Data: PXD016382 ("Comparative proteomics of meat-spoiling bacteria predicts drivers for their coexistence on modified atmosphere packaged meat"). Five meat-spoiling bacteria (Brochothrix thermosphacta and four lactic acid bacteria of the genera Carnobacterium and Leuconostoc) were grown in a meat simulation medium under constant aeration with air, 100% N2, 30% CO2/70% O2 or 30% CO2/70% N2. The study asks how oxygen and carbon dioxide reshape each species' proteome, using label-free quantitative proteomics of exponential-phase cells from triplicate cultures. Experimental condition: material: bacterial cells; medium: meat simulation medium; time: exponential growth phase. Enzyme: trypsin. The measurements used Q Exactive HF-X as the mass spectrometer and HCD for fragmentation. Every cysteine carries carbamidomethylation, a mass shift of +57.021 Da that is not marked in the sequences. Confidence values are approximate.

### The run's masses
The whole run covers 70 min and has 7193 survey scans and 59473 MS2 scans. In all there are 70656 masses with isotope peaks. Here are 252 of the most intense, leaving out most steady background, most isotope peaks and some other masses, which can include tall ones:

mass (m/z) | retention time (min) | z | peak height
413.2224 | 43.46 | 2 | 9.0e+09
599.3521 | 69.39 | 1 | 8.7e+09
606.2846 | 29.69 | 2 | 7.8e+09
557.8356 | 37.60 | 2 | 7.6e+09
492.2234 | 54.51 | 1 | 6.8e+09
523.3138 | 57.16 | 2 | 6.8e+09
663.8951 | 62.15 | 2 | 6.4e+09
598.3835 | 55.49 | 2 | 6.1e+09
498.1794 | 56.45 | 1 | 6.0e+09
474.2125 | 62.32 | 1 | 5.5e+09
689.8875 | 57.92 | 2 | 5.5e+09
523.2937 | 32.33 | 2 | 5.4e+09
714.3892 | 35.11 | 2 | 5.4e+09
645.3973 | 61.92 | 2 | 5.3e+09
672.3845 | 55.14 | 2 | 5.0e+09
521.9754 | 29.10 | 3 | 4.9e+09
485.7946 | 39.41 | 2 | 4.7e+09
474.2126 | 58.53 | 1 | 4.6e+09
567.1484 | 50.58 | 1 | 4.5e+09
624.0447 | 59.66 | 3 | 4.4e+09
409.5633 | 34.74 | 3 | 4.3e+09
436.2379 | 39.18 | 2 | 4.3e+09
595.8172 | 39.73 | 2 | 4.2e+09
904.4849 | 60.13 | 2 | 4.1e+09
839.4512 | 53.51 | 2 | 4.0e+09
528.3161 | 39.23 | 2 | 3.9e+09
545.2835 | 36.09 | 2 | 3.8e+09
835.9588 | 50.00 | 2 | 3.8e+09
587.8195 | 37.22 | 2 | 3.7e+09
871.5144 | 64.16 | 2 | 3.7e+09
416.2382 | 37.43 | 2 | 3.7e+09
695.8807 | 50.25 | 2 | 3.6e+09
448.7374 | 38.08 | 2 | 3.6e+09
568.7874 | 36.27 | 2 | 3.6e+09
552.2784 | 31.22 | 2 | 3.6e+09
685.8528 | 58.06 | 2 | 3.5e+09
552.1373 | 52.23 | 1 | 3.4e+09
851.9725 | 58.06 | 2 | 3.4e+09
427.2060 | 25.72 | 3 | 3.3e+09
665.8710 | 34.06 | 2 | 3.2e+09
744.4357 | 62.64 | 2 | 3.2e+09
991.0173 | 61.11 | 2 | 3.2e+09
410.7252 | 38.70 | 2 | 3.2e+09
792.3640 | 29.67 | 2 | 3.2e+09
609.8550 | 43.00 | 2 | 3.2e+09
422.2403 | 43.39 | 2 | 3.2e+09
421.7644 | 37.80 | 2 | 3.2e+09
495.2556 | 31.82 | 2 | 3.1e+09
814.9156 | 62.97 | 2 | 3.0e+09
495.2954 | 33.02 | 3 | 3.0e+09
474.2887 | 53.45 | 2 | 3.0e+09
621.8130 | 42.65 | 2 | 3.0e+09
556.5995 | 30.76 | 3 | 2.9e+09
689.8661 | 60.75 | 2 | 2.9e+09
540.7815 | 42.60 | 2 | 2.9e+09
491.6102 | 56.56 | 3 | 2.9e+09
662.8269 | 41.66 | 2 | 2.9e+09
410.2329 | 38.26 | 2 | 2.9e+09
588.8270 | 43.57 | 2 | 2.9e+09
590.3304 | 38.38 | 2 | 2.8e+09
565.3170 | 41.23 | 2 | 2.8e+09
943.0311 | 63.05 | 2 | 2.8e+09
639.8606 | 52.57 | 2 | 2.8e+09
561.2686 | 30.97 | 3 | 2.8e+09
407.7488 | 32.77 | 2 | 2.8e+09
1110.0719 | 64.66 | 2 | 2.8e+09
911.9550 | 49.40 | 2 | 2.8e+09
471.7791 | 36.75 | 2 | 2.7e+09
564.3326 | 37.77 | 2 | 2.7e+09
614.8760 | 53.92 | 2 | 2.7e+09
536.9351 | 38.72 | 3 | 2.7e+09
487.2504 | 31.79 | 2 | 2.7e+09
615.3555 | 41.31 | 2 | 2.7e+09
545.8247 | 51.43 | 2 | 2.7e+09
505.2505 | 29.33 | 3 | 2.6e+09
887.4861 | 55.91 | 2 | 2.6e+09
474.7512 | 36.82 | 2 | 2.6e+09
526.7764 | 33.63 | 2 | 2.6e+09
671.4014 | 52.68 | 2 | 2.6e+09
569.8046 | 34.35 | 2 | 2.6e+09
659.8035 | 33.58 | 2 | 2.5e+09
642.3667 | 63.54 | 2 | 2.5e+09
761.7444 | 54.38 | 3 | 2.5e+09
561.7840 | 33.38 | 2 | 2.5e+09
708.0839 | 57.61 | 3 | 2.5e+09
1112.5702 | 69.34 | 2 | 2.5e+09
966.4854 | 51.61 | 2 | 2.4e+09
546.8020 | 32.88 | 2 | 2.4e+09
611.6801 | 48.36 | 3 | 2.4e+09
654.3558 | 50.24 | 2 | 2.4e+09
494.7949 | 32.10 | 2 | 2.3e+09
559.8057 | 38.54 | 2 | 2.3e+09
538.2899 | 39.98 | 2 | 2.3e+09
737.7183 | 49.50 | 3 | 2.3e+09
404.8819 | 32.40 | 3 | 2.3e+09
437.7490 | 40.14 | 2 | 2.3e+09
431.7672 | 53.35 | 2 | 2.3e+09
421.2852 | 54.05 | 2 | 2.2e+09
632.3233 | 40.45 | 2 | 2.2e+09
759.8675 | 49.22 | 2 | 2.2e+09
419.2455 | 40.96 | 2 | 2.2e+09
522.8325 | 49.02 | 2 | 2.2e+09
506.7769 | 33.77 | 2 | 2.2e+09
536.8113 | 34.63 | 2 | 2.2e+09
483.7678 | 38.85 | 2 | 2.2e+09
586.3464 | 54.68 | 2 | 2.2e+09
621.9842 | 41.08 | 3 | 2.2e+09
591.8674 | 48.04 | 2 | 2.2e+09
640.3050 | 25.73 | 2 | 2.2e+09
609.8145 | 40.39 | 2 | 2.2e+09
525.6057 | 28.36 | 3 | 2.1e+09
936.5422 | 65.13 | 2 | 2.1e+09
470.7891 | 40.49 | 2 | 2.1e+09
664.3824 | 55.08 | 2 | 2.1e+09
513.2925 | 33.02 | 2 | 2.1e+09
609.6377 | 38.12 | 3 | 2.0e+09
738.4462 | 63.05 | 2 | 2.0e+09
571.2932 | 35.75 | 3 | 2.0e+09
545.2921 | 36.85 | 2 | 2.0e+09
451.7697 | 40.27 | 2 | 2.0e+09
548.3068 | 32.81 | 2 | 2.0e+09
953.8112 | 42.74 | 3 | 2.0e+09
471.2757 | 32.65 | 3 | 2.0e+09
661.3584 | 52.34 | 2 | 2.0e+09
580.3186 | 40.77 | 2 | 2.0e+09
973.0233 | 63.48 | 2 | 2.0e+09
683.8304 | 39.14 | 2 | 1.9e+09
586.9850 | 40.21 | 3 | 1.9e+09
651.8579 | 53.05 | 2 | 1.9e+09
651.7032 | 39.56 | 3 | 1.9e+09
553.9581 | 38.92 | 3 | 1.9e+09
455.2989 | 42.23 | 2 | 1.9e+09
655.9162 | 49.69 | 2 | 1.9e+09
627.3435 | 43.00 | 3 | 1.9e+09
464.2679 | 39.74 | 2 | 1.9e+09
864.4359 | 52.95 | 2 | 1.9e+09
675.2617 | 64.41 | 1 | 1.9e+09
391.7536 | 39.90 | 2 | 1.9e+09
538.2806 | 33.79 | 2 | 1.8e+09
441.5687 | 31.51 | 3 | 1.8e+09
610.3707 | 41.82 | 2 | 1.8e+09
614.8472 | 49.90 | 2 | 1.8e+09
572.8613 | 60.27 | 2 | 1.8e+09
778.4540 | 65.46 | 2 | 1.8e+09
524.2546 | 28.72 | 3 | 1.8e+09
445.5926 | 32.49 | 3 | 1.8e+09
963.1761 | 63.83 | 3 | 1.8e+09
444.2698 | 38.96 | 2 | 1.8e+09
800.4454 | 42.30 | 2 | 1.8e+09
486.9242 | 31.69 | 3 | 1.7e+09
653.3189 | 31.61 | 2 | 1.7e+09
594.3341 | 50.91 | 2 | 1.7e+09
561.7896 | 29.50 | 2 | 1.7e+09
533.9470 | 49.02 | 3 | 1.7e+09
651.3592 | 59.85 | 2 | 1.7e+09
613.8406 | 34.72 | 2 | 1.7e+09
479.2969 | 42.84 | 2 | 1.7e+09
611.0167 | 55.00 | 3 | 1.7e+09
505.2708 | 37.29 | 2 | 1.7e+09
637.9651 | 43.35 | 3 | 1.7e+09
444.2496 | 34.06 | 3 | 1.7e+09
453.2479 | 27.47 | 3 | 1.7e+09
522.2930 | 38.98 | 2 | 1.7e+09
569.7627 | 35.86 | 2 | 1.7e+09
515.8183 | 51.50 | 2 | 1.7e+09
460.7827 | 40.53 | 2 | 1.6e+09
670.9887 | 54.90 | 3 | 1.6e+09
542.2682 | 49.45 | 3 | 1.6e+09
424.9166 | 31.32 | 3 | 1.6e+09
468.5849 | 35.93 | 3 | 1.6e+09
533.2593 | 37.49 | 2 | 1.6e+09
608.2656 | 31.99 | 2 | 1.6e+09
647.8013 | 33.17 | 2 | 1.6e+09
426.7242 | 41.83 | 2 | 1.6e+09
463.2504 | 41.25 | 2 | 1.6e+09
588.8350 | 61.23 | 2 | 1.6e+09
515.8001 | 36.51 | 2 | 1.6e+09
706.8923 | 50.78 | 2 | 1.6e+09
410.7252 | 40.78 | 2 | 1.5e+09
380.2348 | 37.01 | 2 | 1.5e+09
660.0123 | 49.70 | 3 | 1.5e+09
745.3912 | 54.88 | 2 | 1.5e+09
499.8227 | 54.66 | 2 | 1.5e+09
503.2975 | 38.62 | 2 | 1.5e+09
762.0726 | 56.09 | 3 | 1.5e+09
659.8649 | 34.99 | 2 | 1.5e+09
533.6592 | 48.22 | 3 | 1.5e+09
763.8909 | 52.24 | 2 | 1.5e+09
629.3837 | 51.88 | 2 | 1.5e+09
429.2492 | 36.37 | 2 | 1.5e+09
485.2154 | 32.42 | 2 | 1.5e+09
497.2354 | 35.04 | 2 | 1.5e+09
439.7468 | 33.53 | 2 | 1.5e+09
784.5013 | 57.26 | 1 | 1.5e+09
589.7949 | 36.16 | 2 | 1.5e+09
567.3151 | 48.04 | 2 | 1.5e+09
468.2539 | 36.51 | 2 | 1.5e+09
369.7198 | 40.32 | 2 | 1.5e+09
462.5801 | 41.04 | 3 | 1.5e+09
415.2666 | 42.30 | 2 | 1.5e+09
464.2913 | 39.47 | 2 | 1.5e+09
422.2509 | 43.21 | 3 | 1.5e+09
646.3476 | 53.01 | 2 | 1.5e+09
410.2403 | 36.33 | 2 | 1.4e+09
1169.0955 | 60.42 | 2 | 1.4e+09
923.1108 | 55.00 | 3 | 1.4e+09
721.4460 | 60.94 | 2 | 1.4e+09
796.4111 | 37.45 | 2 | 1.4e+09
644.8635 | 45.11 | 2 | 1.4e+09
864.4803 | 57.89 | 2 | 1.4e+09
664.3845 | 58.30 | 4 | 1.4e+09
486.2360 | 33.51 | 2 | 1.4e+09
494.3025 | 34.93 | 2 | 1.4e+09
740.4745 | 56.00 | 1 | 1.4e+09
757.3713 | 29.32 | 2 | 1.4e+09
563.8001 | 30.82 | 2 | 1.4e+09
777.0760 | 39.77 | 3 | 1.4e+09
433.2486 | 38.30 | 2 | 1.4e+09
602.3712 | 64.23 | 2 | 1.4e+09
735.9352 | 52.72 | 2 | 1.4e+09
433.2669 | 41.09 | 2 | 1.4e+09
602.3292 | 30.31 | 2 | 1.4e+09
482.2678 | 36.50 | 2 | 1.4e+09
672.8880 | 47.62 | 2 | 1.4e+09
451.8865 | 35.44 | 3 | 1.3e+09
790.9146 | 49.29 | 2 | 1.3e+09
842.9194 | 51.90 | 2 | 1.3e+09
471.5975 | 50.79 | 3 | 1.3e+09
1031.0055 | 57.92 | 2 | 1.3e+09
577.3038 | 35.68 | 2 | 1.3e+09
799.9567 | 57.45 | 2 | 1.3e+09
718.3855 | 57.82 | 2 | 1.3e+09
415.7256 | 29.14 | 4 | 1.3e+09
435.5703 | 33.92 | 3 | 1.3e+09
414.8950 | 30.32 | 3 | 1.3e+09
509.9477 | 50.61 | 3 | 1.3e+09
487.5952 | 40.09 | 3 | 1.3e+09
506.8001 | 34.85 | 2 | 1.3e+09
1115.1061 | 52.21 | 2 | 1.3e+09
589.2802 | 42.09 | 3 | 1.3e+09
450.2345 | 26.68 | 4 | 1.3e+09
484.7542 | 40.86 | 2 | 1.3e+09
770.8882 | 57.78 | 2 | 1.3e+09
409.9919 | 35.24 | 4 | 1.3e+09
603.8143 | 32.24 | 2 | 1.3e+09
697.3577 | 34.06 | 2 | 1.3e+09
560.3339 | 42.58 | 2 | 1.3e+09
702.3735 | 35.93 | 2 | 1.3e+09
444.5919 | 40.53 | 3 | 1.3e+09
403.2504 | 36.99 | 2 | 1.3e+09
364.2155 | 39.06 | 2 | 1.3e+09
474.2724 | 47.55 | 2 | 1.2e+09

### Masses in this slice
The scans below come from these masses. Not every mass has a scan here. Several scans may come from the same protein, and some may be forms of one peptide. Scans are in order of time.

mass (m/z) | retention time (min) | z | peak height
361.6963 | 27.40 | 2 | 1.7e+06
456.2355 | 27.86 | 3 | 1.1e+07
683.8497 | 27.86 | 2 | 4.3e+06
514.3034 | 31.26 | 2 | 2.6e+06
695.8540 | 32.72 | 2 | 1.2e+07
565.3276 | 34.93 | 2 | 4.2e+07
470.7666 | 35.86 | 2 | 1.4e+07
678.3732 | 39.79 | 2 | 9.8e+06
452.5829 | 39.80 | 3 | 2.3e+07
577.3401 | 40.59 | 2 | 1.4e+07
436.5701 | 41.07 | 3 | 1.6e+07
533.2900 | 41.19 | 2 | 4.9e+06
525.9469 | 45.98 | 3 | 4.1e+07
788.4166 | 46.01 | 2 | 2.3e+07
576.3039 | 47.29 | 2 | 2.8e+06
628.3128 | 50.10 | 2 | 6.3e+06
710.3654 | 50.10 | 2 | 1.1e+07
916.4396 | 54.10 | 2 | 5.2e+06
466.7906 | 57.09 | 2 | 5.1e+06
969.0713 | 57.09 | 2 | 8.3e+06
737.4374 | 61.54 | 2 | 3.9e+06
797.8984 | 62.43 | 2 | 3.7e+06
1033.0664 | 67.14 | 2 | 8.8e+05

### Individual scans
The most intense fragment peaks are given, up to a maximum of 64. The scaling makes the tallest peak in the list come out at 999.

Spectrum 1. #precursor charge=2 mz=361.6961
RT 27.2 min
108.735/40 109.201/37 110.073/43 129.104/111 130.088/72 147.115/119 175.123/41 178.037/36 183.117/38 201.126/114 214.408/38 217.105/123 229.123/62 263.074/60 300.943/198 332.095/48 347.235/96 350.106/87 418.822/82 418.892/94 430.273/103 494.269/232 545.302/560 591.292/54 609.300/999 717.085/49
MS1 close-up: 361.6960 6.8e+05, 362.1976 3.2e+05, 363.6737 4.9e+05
Proposed peptide: no peptide assigned

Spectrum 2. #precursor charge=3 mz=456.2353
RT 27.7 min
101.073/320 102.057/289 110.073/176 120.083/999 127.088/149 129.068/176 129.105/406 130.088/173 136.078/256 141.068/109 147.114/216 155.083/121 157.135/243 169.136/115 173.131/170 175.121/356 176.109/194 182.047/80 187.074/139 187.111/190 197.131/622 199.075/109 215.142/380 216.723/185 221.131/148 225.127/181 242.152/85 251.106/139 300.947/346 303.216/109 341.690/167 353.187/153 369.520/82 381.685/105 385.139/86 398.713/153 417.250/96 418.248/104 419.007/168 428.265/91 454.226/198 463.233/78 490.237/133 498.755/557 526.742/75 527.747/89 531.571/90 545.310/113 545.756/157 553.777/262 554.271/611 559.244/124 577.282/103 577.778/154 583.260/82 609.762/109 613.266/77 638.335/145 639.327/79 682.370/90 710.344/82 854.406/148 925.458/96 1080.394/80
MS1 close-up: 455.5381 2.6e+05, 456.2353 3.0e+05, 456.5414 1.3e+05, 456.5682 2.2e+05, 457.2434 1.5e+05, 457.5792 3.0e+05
Proposed peptide: ELQAENHQLER - 99%
Fragment assignments: 554.271 y9-NH3^2, 498.755 y8^2, 215.142 a2, 175.121 y1, 101.073 immonium Q, 102.057 a1, 553.777 y9-H2O^2, 454.226 y7-H2O^2, 225.127 b2-H2O, 110.073 immonium H, 341.690 y5^2, 398.713 y6^2, 353.187 b3-H2O, 490.237 y8-NH3^2, 545.310 y4, 925.458 y7, 417.250 y3, 682.370 y5, 463.233 y7^2

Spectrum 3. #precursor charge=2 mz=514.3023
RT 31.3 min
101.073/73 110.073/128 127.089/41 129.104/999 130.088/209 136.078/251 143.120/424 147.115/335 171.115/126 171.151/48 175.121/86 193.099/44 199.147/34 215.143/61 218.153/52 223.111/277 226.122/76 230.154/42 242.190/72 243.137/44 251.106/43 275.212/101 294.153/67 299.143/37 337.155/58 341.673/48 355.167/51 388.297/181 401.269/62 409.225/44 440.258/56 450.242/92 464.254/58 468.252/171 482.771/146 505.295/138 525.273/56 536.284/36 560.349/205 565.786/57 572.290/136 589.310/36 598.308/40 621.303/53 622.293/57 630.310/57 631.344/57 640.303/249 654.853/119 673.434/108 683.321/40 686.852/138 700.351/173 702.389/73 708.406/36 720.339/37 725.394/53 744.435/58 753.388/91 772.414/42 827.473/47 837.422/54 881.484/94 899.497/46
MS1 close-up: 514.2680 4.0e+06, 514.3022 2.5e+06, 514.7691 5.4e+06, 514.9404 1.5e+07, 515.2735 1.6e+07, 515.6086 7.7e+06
Proposed peptide: none found

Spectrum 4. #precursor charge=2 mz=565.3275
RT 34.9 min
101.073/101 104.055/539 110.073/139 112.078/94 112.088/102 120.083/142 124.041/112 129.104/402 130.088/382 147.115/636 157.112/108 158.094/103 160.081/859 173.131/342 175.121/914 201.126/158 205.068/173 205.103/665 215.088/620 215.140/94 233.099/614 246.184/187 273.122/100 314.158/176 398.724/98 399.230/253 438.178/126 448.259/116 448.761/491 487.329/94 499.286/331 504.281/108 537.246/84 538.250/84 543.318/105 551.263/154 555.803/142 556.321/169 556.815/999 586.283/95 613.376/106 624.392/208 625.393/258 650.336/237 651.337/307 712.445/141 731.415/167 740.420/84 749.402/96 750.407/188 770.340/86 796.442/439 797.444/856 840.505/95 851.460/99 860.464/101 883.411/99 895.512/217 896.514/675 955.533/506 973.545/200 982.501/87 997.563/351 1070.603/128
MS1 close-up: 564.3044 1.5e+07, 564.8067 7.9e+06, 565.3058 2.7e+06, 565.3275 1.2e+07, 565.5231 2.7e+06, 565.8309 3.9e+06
Proposed peptide: RLELTVQDR - 99%
Fragment assignments: 556.815 precursor-NH3^2, 175.121 y1, 955.533 b8, 973.545 y8, 556.321 precursor-H2O^2, 731.415 y6, 712.445 b6, 157.112 y1-H2O, 613.376 b5, 158.094 y1-NH3, 112.088 immonium R-NH3, 860.464 y7, 101.073 immonium Q, 273.122 y2-NH3, 840.505 b7

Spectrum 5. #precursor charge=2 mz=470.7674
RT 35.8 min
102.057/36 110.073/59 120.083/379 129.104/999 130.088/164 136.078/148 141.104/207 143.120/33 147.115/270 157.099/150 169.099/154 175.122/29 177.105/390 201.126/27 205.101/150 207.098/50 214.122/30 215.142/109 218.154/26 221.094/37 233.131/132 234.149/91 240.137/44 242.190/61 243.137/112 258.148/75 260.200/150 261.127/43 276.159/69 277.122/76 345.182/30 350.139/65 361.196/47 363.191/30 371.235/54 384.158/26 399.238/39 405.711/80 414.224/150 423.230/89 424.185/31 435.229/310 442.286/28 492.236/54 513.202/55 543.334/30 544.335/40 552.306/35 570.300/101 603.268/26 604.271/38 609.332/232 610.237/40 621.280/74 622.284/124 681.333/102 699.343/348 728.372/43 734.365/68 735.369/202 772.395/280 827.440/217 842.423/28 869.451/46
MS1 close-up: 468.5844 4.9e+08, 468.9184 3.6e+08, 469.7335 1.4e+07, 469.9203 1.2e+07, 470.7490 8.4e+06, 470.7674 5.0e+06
Proposed peptide: IKEFFEK - 99%
Fragment assignments: 129.104 y1-H2O, 120.083 immonium F, 699.343 y5, 147.115 y1, 827.440 y6, 130.088 y1-NH3, 414.224 y6^2, 681.333 y5-H2O, 570.300 y4, 423.230 y3, 405.711 y6-NH3^2, 258.148 y2-H2O, 276.159 y2, 242.190 b2, 371.235 b3, 102.057 immonium E

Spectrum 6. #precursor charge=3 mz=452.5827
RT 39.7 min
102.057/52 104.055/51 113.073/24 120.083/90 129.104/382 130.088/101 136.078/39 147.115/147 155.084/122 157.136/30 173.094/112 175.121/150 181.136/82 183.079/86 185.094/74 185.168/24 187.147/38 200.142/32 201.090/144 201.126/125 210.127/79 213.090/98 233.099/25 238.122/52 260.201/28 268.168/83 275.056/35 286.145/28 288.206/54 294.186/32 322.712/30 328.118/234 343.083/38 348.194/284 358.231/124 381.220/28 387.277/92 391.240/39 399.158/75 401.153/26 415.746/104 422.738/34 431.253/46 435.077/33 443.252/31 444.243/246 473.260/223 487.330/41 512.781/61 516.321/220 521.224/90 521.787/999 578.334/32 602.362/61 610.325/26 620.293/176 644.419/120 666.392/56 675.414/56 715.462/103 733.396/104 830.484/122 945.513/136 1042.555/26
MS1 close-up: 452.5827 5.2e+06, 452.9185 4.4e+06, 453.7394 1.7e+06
Proposed peptide: EAIPDDAKEVLR - 99%
Fragment assignments: 521.787 y9^2, 348.194 y9^3, 328.118 internal PDD, 473.260 y8^2, 516.321 y4, 175.121 y1, 201.090 b2, 945.513 y8, 358.231 y6^2, 830.484 y7, 644.419 y5, 173.094 a2, 415.746 y7^2, 715.462 y6, 213.090 internal PD, 387.277 y3, 183.079 b2-H2O, 399.158 internal PDDA, 185.094 internal PD-CO, 512.781 y9-H2O^2, 288.206 y2, 102.057 a1, 200.142 internal AK, 578.334 y10^2, 322.712 y5^2

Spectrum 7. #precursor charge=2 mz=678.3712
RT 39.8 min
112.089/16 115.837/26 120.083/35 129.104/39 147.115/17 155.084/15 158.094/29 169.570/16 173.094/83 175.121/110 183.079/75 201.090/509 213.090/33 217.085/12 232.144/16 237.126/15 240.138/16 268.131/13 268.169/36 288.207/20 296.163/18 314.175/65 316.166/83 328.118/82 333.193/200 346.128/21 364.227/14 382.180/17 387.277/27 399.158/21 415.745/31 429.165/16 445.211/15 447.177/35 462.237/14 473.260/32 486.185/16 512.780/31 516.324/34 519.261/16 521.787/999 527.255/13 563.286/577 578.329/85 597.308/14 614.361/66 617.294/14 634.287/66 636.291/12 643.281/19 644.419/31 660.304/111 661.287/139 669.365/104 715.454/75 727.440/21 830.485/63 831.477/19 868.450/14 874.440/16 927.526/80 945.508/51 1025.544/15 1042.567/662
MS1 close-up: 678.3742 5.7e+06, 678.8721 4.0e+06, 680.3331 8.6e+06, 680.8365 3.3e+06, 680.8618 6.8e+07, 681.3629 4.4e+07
The same neutral mass as scan 6, at another charge and at about the same time. Shared peaks include scan 6's y5, y6, y7, y7^2, y8, y8^2, y9^2 and y10^2.
Proposed peptide: EAIPDDAKEVLR - 99%
Fragment assignments: 521.787 y9^2, 1042.567 y9, 201.090 b2, 175.121 y1, 669.365 precursor-H2O^2, 578.329 y10^2, 173.094 a2, 328.118 internal PDD, 183.079 b2-H2O, 715.454 y6, 314.175 b3, 830.485 y7, 945.508 y8, 516.324 y4, 213.090 internal PD, 473.260 y8^2, 644.419 y5, 512.780 y9-H2O^2, 415.745 y7^2, 158.094 y1-NH3, 387.277 y3, 399.158 internal PDDA, 288.207 y2, 296.163 b3-H2O, 112.089 immonium R-NH3, 1025.544 y9-NH3, 527.255 internal PDDAK

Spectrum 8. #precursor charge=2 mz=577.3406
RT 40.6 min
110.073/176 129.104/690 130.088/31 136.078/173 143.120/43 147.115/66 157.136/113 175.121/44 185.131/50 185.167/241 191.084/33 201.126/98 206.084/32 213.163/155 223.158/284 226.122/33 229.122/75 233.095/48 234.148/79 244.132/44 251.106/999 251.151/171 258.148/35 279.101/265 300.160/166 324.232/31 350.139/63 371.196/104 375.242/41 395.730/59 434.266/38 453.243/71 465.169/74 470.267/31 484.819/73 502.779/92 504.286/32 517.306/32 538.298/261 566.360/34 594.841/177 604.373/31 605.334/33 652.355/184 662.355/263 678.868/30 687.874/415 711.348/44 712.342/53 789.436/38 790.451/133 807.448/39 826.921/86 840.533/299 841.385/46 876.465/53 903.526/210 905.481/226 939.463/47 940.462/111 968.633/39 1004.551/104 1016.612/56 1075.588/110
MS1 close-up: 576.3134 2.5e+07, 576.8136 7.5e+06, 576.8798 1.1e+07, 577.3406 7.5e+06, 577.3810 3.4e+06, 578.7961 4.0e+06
Proposed peptide: HIGEIGISISK - 99%
Fragment assignments: 129.104 y1-H2O, 223.158 a2, 903.526 y9, 110.073 immonium H, 251.151 b2, 234.148 y2, 147.115 y1, 1016.612 y10, 807.448 b8, 789.436 b8-H2O, 434.266 y4, 504.286 b10^2, 604.373 y6, 130.088 y1-NH3

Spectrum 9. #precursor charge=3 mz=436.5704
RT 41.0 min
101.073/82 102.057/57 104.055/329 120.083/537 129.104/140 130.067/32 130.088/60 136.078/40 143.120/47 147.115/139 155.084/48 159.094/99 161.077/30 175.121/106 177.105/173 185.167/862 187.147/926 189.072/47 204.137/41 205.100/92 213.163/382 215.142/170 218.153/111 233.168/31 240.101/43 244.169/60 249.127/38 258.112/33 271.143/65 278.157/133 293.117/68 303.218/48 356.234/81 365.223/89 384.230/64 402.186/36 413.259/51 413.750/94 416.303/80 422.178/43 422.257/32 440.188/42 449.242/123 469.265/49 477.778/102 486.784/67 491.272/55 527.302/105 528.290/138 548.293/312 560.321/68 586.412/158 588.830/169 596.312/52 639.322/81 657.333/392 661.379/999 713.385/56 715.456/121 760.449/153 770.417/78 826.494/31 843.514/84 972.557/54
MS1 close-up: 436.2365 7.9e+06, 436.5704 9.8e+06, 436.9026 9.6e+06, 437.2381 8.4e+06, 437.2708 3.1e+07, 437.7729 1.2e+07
Proposed peptide: MGFEQEGLLKR - 99%
Fragment assignments: 120.083 immonium F, 104.055 immonium M, 588.830 y10^2, 586.412 y5, 715.456 y6, 175.121 y1, 477.778 y8-H2O^2, 413.750 y7-NH3^2, 843.514 y7, 101.073 immonium Q, 416.303 y3, 560.321 y9^2, 486.784 y8^2, 102.057 immonium E, 972.557 y8, 413.259 y7-H2O^2, 303.218 y2, 189.072 b2, 826.494 y7-NH3, 161.077 a2
Another precursor seems to contribute: TLEYFAK (2+, m/z 436.24): 147.115 y1, 215.142 b2, 218.153 y2, 365.223 y3, 528.290 y4, 657.333 y5, 770.417 y6

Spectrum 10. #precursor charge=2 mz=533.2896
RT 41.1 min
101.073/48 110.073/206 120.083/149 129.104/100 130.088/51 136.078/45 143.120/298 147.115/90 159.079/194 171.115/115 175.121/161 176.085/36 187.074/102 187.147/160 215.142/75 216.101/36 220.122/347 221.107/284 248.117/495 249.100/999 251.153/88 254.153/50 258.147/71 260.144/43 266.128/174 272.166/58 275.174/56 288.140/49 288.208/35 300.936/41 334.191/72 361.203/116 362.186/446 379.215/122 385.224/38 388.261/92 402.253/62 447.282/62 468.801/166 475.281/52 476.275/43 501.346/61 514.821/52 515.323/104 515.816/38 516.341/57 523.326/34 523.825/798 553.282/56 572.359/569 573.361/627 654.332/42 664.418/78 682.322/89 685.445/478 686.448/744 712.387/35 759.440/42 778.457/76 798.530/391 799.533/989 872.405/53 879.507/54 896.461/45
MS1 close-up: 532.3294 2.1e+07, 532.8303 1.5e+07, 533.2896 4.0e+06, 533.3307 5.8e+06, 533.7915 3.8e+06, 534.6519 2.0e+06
Proposed peptide: DATNYLLQK - 90%
Fragment assignments: 159.079 a2, 187.074 b2, 129.104 y1-H2O, 388.261 y3, 147.115 y1, 664.418 y5, 778.457 y6, 258.147 y2-NH3, 501.346 y4, 275.174 y2, 879.507 y7, 130.088 y1-NH3, 101.073 immonium Q, 136.078 immonium Y
Another precursor seems to contribute: QHLIGLNIR (2+, m/z 532.33): 175.121 y1, 266.128 b2, 288.208 y2, 379.215 b3, 402.253 y3, 572.359 y5, 685.445 y6, 798.530 y7

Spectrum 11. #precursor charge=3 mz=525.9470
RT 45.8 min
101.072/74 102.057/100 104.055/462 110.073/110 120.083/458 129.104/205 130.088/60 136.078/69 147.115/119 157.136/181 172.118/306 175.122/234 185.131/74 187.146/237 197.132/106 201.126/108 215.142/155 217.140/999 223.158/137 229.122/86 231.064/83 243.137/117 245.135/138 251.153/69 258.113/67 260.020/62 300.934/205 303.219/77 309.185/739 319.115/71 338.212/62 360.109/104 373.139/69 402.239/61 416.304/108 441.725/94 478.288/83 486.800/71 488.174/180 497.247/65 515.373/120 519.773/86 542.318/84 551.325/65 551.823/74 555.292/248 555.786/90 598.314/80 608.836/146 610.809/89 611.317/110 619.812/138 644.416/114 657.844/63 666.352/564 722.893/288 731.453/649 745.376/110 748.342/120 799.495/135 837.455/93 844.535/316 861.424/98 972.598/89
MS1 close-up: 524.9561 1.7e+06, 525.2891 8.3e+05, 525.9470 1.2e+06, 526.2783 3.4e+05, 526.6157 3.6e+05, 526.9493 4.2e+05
Proposed peptide: MLDDEQISEVIKR - 99%
Fragment assignments: 217.140 a2, 731.453 y6, 666.352 y11^2, 104.055 immonium M, 844.535 y7, 722.893 y12^2, 175.122 y1, 608.836 y10^2, 245.135 b2, 515.373 y4, 644.416 y5, 416.304 y3, 201.126 internal IS, 360.109 internal DDE, 102.057 immonium E, 972.598 y8, 229.122 internal LD, 542.318 y9-H2O^2, 231.064 internal DD, 478.288 y8-NH3^2, 303.219 y2, 101.072 immonium Q, 551.823 y9^2 M+1, 486.800 y8^2, 373.139 internal DEQ, 258.113 internal EQ, 551.325 y9^2, 657.844 y11-NH3^2

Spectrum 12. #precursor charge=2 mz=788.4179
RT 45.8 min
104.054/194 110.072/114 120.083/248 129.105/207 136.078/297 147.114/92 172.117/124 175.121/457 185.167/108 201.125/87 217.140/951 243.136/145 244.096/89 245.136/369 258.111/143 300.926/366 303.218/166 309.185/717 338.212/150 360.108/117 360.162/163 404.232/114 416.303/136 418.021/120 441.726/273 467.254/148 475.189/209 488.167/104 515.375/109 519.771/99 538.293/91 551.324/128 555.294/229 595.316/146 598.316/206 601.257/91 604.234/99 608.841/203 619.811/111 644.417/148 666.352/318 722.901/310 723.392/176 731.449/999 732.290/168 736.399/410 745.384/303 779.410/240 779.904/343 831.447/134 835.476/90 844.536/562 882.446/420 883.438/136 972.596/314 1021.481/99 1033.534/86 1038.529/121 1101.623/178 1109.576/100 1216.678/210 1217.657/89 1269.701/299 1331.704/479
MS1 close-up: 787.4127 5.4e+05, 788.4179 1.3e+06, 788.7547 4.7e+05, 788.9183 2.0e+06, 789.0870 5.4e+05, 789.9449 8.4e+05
Same neutral mass as scan 11, at another charge and at about the same time. Recurring here: scan 11's y5, y6, y7, y8, y9^2, y10^2, y11^2 and y12^2.
Proposed peptide: MLDDEQISEVIKR - 99%
Fragment assignments: 731.449 y6, 217.140 a2, 844.536 y7, 1331.704 y11, 175.121 y1, 245.136 b2, 779.904 precursor-NH3^2, 666.352 y11^2, 972.596 y8, 722.901 y12^2, 779.410 precursor-H2O^2, 1216.678 y10, 475.189 b4, 608.841 y10^2, 104.054 immonium M, 732.290 b6, 303.218 y2, 360.162 b3, 644.417 y5, 258.111 internal EQ, 416.303 y3, 551.324 y9^2, 360.108 internal DDE, 515.375 y4, 488.167 internal DDEQ, 604.234 b5, 201.125 internal IS

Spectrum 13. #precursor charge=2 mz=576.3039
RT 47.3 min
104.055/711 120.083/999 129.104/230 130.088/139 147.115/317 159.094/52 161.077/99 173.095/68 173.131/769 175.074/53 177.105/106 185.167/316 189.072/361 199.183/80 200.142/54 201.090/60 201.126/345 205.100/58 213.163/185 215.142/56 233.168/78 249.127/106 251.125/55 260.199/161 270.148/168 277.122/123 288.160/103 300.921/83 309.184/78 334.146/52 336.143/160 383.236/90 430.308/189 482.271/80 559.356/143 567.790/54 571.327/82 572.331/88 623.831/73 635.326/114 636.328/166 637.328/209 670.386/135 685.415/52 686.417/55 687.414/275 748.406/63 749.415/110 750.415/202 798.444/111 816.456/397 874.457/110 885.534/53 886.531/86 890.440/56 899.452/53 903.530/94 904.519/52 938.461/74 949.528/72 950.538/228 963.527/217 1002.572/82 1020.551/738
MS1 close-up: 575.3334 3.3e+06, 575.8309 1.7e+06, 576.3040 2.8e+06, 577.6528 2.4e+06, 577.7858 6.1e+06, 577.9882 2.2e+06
Compared with scan 9, this peptide measures about 156.10 Da lighter. Recurring here: scan 9's b2. Shifted by that mass: that scan's y3 to 260.199 (y2 here), y5 to 430.308 (y4 here), y6 to 559.356 (y5 here), y7 to 687.414 (y6 here), y8 to 816.456 (y7 here).
Proposed peptide: MGFEQEGLLK - 90%
Fragment assignments: 120.083 immonium F, 1020.551 y9, 104.055 immonium M, 816.456 y7, 189.072 b2, 147.115 y1, 687.414 y6, 129.104 y1-H2O, 963.527 y8, 430.308 y4, 260.199 y2, 336.143 b3, 559.356 y5, 130.088 y1-NH3, 670.386 y6-NH3, 277.122 internal FE, 798.444 y7-H2O, 177.105 internal GF-CO, 249.127 internal FE-CO, 161.077 a2, 482.271 y8^2, 205.100 internal GF, 567.790 precursor-NH3^2, 334.146 internal GFE

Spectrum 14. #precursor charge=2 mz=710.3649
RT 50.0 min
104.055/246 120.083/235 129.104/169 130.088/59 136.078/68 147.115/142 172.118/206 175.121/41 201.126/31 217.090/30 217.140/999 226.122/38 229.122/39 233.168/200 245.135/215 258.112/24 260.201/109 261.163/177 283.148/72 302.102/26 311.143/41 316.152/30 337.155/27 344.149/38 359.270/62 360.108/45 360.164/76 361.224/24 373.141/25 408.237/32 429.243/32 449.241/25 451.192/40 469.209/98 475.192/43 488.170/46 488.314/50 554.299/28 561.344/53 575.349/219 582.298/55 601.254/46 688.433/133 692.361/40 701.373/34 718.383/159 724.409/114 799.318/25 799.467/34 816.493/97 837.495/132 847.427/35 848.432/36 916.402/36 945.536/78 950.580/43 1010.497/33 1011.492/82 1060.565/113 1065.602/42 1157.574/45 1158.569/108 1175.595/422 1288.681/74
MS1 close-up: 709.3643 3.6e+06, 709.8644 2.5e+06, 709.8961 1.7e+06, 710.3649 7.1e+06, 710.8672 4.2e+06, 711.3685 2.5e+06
Relative to scan 11, this peptide measures about 156.10 Da lighter. The peaks in common include scan 11's b2. Shifted by that mass: scan 11's y2 to 147.115 (y1 here), y3 to 260.201 (y2 here), y4 to 359.270 (y3 here), y5 to 488.314 (y4 here), y6 to 575.349 (y5 here).
Proposed peptide: MLDDEQISEVIK - 99%
Fragment assignments: 217.140 a2, 1175.595 y10, 104.055 immonium M, 575.349 y5, 245.135 b2, 129.104 y1-H2O, 147.115 y1, 688.433 y6, 1060.565 y9, 260.201 y2, 1158.569 y10-NH3, 816.493 y7, 945.536 y8, 360.164 b3, 1288.681 y11, 359.270 y3, 130.088 y1-NH3, 488.314 y4, 488.170 internal DDEQ, 1157.574 y10-H2O, 360.108 internal DDE, 475.192 b4, 229.122 internal LD, 344.149 internal LDD, 799.467 y7-NH3, 429.243 internal ISEV, 201.126 internal IS, 316.152 internal SEV, 373.141 internal DEQ, 258.112 internal EQ
Another precursor seems to contribute: LFFYEPATSTNK (2+, m/z 709.36): 261.163 b2, 408.237 b3, 449.241 y4, 718.383 y7, 847.427 y8, 1010.497 y9

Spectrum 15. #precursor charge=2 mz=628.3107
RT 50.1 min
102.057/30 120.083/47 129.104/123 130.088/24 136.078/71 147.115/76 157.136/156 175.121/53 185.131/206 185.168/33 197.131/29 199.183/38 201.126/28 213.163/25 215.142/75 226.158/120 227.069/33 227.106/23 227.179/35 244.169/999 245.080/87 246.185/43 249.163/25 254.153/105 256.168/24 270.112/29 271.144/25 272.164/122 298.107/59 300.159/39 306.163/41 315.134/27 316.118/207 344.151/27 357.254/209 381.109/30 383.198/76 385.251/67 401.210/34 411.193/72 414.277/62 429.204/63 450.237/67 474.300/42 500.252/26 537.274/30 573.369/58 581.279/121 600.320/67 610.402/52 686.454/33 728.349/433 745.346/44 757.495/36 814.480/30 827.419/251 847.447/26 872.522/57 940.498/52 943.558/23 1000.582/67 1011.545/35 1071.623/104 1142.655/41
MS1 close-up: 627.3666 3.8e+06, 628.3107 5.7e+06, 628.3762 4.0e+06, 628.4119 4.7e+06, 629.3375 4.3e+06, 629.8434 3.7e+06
Proposed peptide: EDALVFMSTSR - 99%
Fragment assignments: 728.349 y6, 827.419 y7, 316.118 b3, 581.279 y5, 245.080 b2, 411.193 b4-H2O, 450.237 y4, 429.204 b4, 298.107 b3-H2O, 175.121 y1, 940.498 y8, 120.083 immonium F, 300.159 internal DAL, 1011.545 y9, 401.210 a4, 227.069 b2-H2O, 102.057 a1

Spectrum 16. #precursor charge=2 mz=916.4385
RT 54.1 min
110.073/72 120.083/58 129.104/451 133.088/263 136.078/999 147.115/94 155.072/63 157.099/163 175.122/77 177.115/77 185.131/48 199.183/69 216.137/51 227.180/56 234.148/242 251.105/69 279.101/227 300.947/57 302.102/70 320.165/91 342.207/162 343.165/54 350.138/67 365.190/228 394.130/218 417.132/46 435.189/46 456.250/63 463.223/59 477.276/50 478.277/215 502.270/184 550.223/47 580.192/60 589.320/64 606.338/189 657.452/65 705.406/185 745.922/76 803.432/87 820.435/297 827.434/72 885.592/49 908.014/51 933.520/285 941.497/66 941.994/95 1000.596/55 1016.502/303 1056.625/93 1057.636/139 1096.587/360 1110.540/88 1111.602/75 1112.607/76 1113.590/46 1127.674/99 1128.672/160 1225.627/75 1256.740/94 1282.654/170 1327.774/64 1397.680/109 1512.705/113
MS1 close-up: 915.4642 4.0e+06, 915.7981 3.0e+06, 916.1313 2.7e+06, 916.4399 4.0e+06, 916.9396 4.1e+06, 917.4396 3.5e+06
Proposed peptide: GVYDDGEYLDVQLMSK - 99%
Fragment assignments: 136.078 immonium Y, 129.104 a2, 1096.587 y9, 820.435 y7, 933.520 y8, 234.148 y2, 365.190 y3, 279.101 internal YD, 394.130 internal YDD, 478.277 y4, 606.338 y5, 705.406 y6, 1282.654 y11, 157.099 b2, 1512.705 y13, 1397.680 y12, 147.115 y1, 320.165 b3, 1225.627 y10, 302.102 internal DGE, 251.105 internal YD-CO, 350.138 internal GEY, 456.250 internal LDVQ, 463.223 internal GEYL, 343.165 internal DVQ, 216.137 y2-H2O, 550.223 b5, 417.132 internal DDGE, 435.189 b4

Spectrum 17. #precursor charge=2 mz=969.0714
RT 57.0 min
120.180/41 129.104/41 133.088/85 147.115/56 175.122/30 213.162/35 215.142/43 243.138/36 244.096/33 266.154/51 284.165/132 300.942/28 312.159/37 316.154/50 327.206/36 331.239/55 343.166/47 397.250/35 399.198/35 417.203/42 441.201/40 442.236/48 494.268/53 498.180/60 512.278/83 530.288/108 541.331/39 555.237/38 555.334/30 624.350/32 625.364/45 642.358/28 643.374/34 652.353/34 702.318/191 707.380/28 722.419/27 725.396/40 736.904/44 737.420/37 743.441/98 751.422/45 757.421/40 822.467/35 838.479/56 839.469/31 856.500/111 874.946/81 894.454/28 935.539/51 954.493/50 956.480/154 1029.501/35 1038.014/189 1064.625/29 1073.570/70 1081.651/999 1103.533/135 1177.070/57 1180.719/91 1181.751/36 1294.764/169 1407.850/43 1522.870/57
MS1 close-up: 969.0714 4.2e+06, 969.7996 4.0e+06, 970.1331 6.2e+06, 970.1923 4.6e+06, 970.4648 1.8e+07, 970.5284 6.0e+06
Proposed peptide: LTSIDINVPQLGQQVALK - 99%
Fragment assignments: 1081.651 y10, 1294.764 y12, 284.165 b3-H2O, 530.288 b5, 1180.719 y11, 512.278 b5-H2O, 1522.870 y14, 147.115 y1, 838.479 b8-H2O, 331.239 y3, 935.539 b9-H2O, 316.154 internal SID, 442.236 internal DINV, 343.166 internal DIN, 625.364 b6-H2O, 215.142 b2, 1407.850 y13, 417.203 internal TSID, 129.104 y1-H2O, 757.421 b7, 541.331 y10^2, 327.206 internal INV, 397.250 b4-H2O, 652.353 internal PQLGQQ, 643.374 b6, 839.469 b8-NH3, 1064.625 y10-NH3

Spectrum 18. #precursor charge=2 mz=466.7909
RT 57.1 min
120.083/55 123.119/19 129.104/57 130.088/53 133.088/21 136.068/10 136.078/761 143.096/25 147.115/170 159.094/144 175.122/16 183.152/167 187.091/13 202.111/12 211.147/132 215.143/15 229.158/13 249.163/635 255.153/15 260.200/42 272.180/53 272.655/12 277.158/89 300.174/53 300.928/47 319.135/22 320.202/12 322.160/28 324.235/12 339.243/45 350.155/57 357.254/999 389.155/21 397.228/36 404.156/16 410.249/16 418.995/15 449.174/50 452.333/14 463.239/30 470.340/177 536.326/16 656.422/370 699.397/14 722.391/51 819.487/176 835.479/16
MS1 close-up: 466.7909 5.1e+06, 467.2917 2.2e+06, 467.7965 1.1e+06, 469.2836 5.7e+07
Proposed peptide: LYWLPIK - 99%
Fragment assignments: 357.254 y3, 136.078 immonium Y, 249.163 a2, 656.422 y5, 470.340 y4, 819.487 y6, 147.115 y1, 183.152 internal LP-CO, 159.094 immonium W, 211.147 internal LP, 277.158 b2, 129.104 y1-H2O, 350.155 internal YW, 272.180 internal WL-CO, 300.174 internal WL, 130.088 y1-NH3, 339.243 y3-H2O, 260.200 y2, 397.228 internal WLP, 463.239 b3, 322.160 internal YW-CO, 410.249 y6^2, 324.235 internal LPI, 320.202 y5-NH3^2

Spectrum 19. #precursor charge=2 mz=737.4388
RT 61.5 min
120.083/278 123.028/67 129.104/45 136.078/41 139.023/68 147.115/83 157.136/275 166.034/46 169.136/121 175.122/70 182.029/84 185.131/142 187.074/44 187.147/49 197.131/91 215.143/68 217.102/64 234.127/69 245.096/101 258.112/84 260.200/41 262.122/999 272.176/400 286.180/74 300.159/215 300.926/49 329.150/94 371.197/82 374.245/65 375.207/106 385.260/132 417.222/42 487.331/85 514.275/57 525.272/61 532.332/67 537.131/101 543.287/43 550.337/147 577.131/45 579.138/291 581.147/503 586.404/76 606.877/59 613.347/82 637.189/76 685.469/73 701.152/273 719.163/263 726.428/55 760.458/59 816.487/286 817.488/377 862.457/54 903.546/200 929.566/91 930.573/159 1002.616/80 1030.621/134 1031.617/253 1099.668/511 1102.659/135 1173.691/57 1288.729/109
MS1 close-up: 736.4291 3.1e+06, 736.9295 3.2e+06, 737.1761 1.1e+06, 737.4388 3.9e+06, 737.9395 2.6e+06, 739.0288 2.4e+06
Proposed peptide: FNLPVSMVVIQVK - 99%
Fragment assignments: 262.122 b2, 1099.668 y10, 120.083 immonium F, 903.546 y8, 550.337 y10^2, 375.207 b3, 245.096 b2-NH3, 487.331 y4, 147.115 y1, 613.347 internal PVSMVV, 1002.616 y9, 586.404 y5, 685.469 y6, 234.127 a2, 374.245 y3, 606.877 y11^2, 514.275 internal PVSMV, 129.104 y1-H2O, 417.222 internal VSMV

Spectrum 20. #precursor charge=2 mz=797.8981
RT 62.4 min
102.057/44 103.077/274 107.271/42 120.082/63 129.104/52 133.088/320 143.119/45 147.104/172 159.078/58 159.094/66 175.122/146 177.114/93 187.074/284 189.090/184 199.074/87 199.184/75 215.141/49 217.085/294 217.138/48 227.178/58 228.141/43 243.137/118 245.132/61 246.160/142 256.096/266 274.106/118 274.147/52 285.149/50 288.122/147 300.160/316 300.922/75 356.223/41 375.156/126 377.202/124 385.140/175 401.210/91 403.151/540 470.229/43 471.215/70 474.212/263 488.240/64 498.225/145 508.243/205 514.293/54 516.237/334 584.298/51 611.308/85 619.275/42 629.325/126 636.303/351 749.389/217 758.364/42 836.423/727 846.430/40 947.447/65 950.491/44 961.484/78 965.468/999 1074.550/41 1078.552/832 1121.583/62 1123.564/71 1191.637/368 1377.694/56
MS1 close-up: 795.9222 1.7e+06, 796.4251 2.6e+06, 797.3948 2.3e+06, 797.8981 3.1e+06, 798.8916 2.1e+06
Proposed peptide: DTGELLESIQMMAR at M+1 - 99%
Fragment assignments: 965.468 y8, 1078.552 y9, 836.423 y7, 403.151 b4, 1191.637 y10, 636.303 y5, 516.237 b5, 300.160 internal GEL, 217.085 b2, 187.074 internal GE, 256.096 b3-H2O, 749.389 y6, 508.243 y4, 189.090 a2, 385.140 b4-H2O, 288.122 internal TGE, 175.122 y1, 498.225 b5-H2O, 246.160 y2, 375.156 a4, 629.325 b6, 377.202 y3, 243.137 internal EL, 274.106 b3, 401.210 internal TGEL, 199.074 b2-H2O, 611.308 b6-H2O, 199.184 internal LL-CO, 488.240 a5, 227.178 internal LL, 159.078 internal TG, 1377.694 y12, 215.141 internal EL-CO, 102.057 immonium E, 758.364 b7, 619.275 y5-NH3, 356.223 internal ELL

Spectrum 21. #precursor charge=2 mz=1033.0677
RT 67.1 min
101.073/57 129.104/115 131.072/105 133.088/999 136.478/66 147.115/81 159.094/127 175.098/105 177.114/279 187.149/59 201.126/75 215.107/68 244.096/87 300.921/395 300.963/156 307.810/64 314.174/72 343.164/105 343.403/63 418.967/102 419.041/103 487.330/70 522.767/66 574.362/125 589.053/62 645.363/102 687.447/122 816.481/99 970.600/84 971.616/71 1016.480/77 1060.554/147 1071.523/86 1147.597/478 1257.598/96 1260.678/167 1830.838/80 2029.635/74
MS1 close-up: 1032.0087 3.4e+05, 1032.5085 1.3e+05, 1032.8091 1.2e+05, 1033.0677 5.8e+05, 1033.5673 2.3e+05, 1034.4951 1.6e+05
Proposed peptide: none found

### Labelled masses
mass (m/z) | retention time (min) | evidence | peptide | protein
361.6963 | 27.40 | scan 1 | not assigned | -
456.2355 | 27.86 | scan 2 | ELQAENHQLER | GGDEF domain-containing protein (A0A2R8A3K1)
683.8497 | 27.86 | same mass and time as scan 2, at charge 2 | ELQAENHQLER | GGDEF domain-containing protein (A0A2R8A3K1)
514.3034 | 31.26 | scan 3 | not assigned | -
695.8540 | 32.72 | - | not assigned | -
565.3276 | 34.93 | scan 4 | RLELTVQDR | N-acetyltransferase (A0A2R8A348)
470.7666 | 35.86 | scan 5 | IKEFFEK | GGDEF domain-containing protein (A0A2R8A3K1)
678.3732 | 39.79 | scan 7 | EAIPDDAKEVLR | N-acetyltransferase (A0A2R8A348)
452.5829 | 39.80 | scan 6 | EAIPDDAKEVLR | N-acetyltransferase (A0A2R8A348)
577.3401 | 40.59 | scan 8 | HIGEIGISISK | N-acetyltransferase (A0A2R8A348)
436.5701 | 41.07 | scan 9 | MGFEQEGLLKR | N-acetyltransferase (A0A2R8A348)
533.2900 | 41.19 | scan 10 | DATNYLLQK | LacI family transcriptional regulator (A0A2R8A4C4)
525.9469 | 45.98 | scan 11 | MLDDEQISEVIKR | GGDEF domain-containing protein (A0A2R8A3K1)
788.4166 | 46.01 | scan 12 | MLDDEQISEVIKR | GGDEF domain-containing protein (A0A2R8A3K1)
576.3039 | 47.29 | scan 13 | MGFEQEGLLK | N-acetyltransferase (A0A2R8A348)
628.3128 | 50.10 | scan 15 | EDALVFMSTSR | GGDEF domain-containing protein (A0A2R8A3K1)
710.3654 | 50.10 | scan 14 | MLDDEQISEVIK | GGDEF domain-containing protein (A0A2R8A3K1)
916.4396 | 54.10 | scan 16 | GVYDDGEYLDVQLMSK | N-acetyltransferase (A0A2R8A348)
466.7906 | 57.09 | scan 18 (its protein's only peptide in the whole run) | LYWLPIK | NUDIX hydrolase (A0A2R7ZVJ6) (rests on one peptide)
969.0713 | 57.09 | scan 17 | LTSIDINVPQLGQQVALK | LacI family transcriptional regulator (A0A2R8A4C4)
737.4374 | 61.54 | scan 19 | FNLPVSMVVIQVK | GGDEF domain-containing protein (A0A2R8A3K1)
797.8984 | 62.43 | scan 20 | DTGELLESIQMMAR at M+1 | LacI family transcriptional regulator (A0A2R8A4C4)
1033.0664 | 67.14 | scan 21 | not assigned | -

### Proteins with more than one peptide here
- Scans 2, 5, 11, 12, 14, 15 and 19: 6 peptides of GGDEF domain-containing protein (CKN69_04570, A0A2R8A3K1). These scans cover residues 111-121, 143-153, 155-167, 175-187 and 230-236 of its 281 residues.
- Scans 4, 6, 7, 8, 9, 13 and 16: 6 peptides of N-acetyltransferase (CKN69_06975, A0A2R8A348). These scans cover residues 12-23, 89-99, 126-134 and 145-171 of its 175 residues.
- Scans 10, 17 and 20: 3 peptides of LacI family transcriptional regulator (CKN69_04730, A0A2R8A4C4). These scans cover residues 105-118, 173-181 and 294-311 of its 341 residues.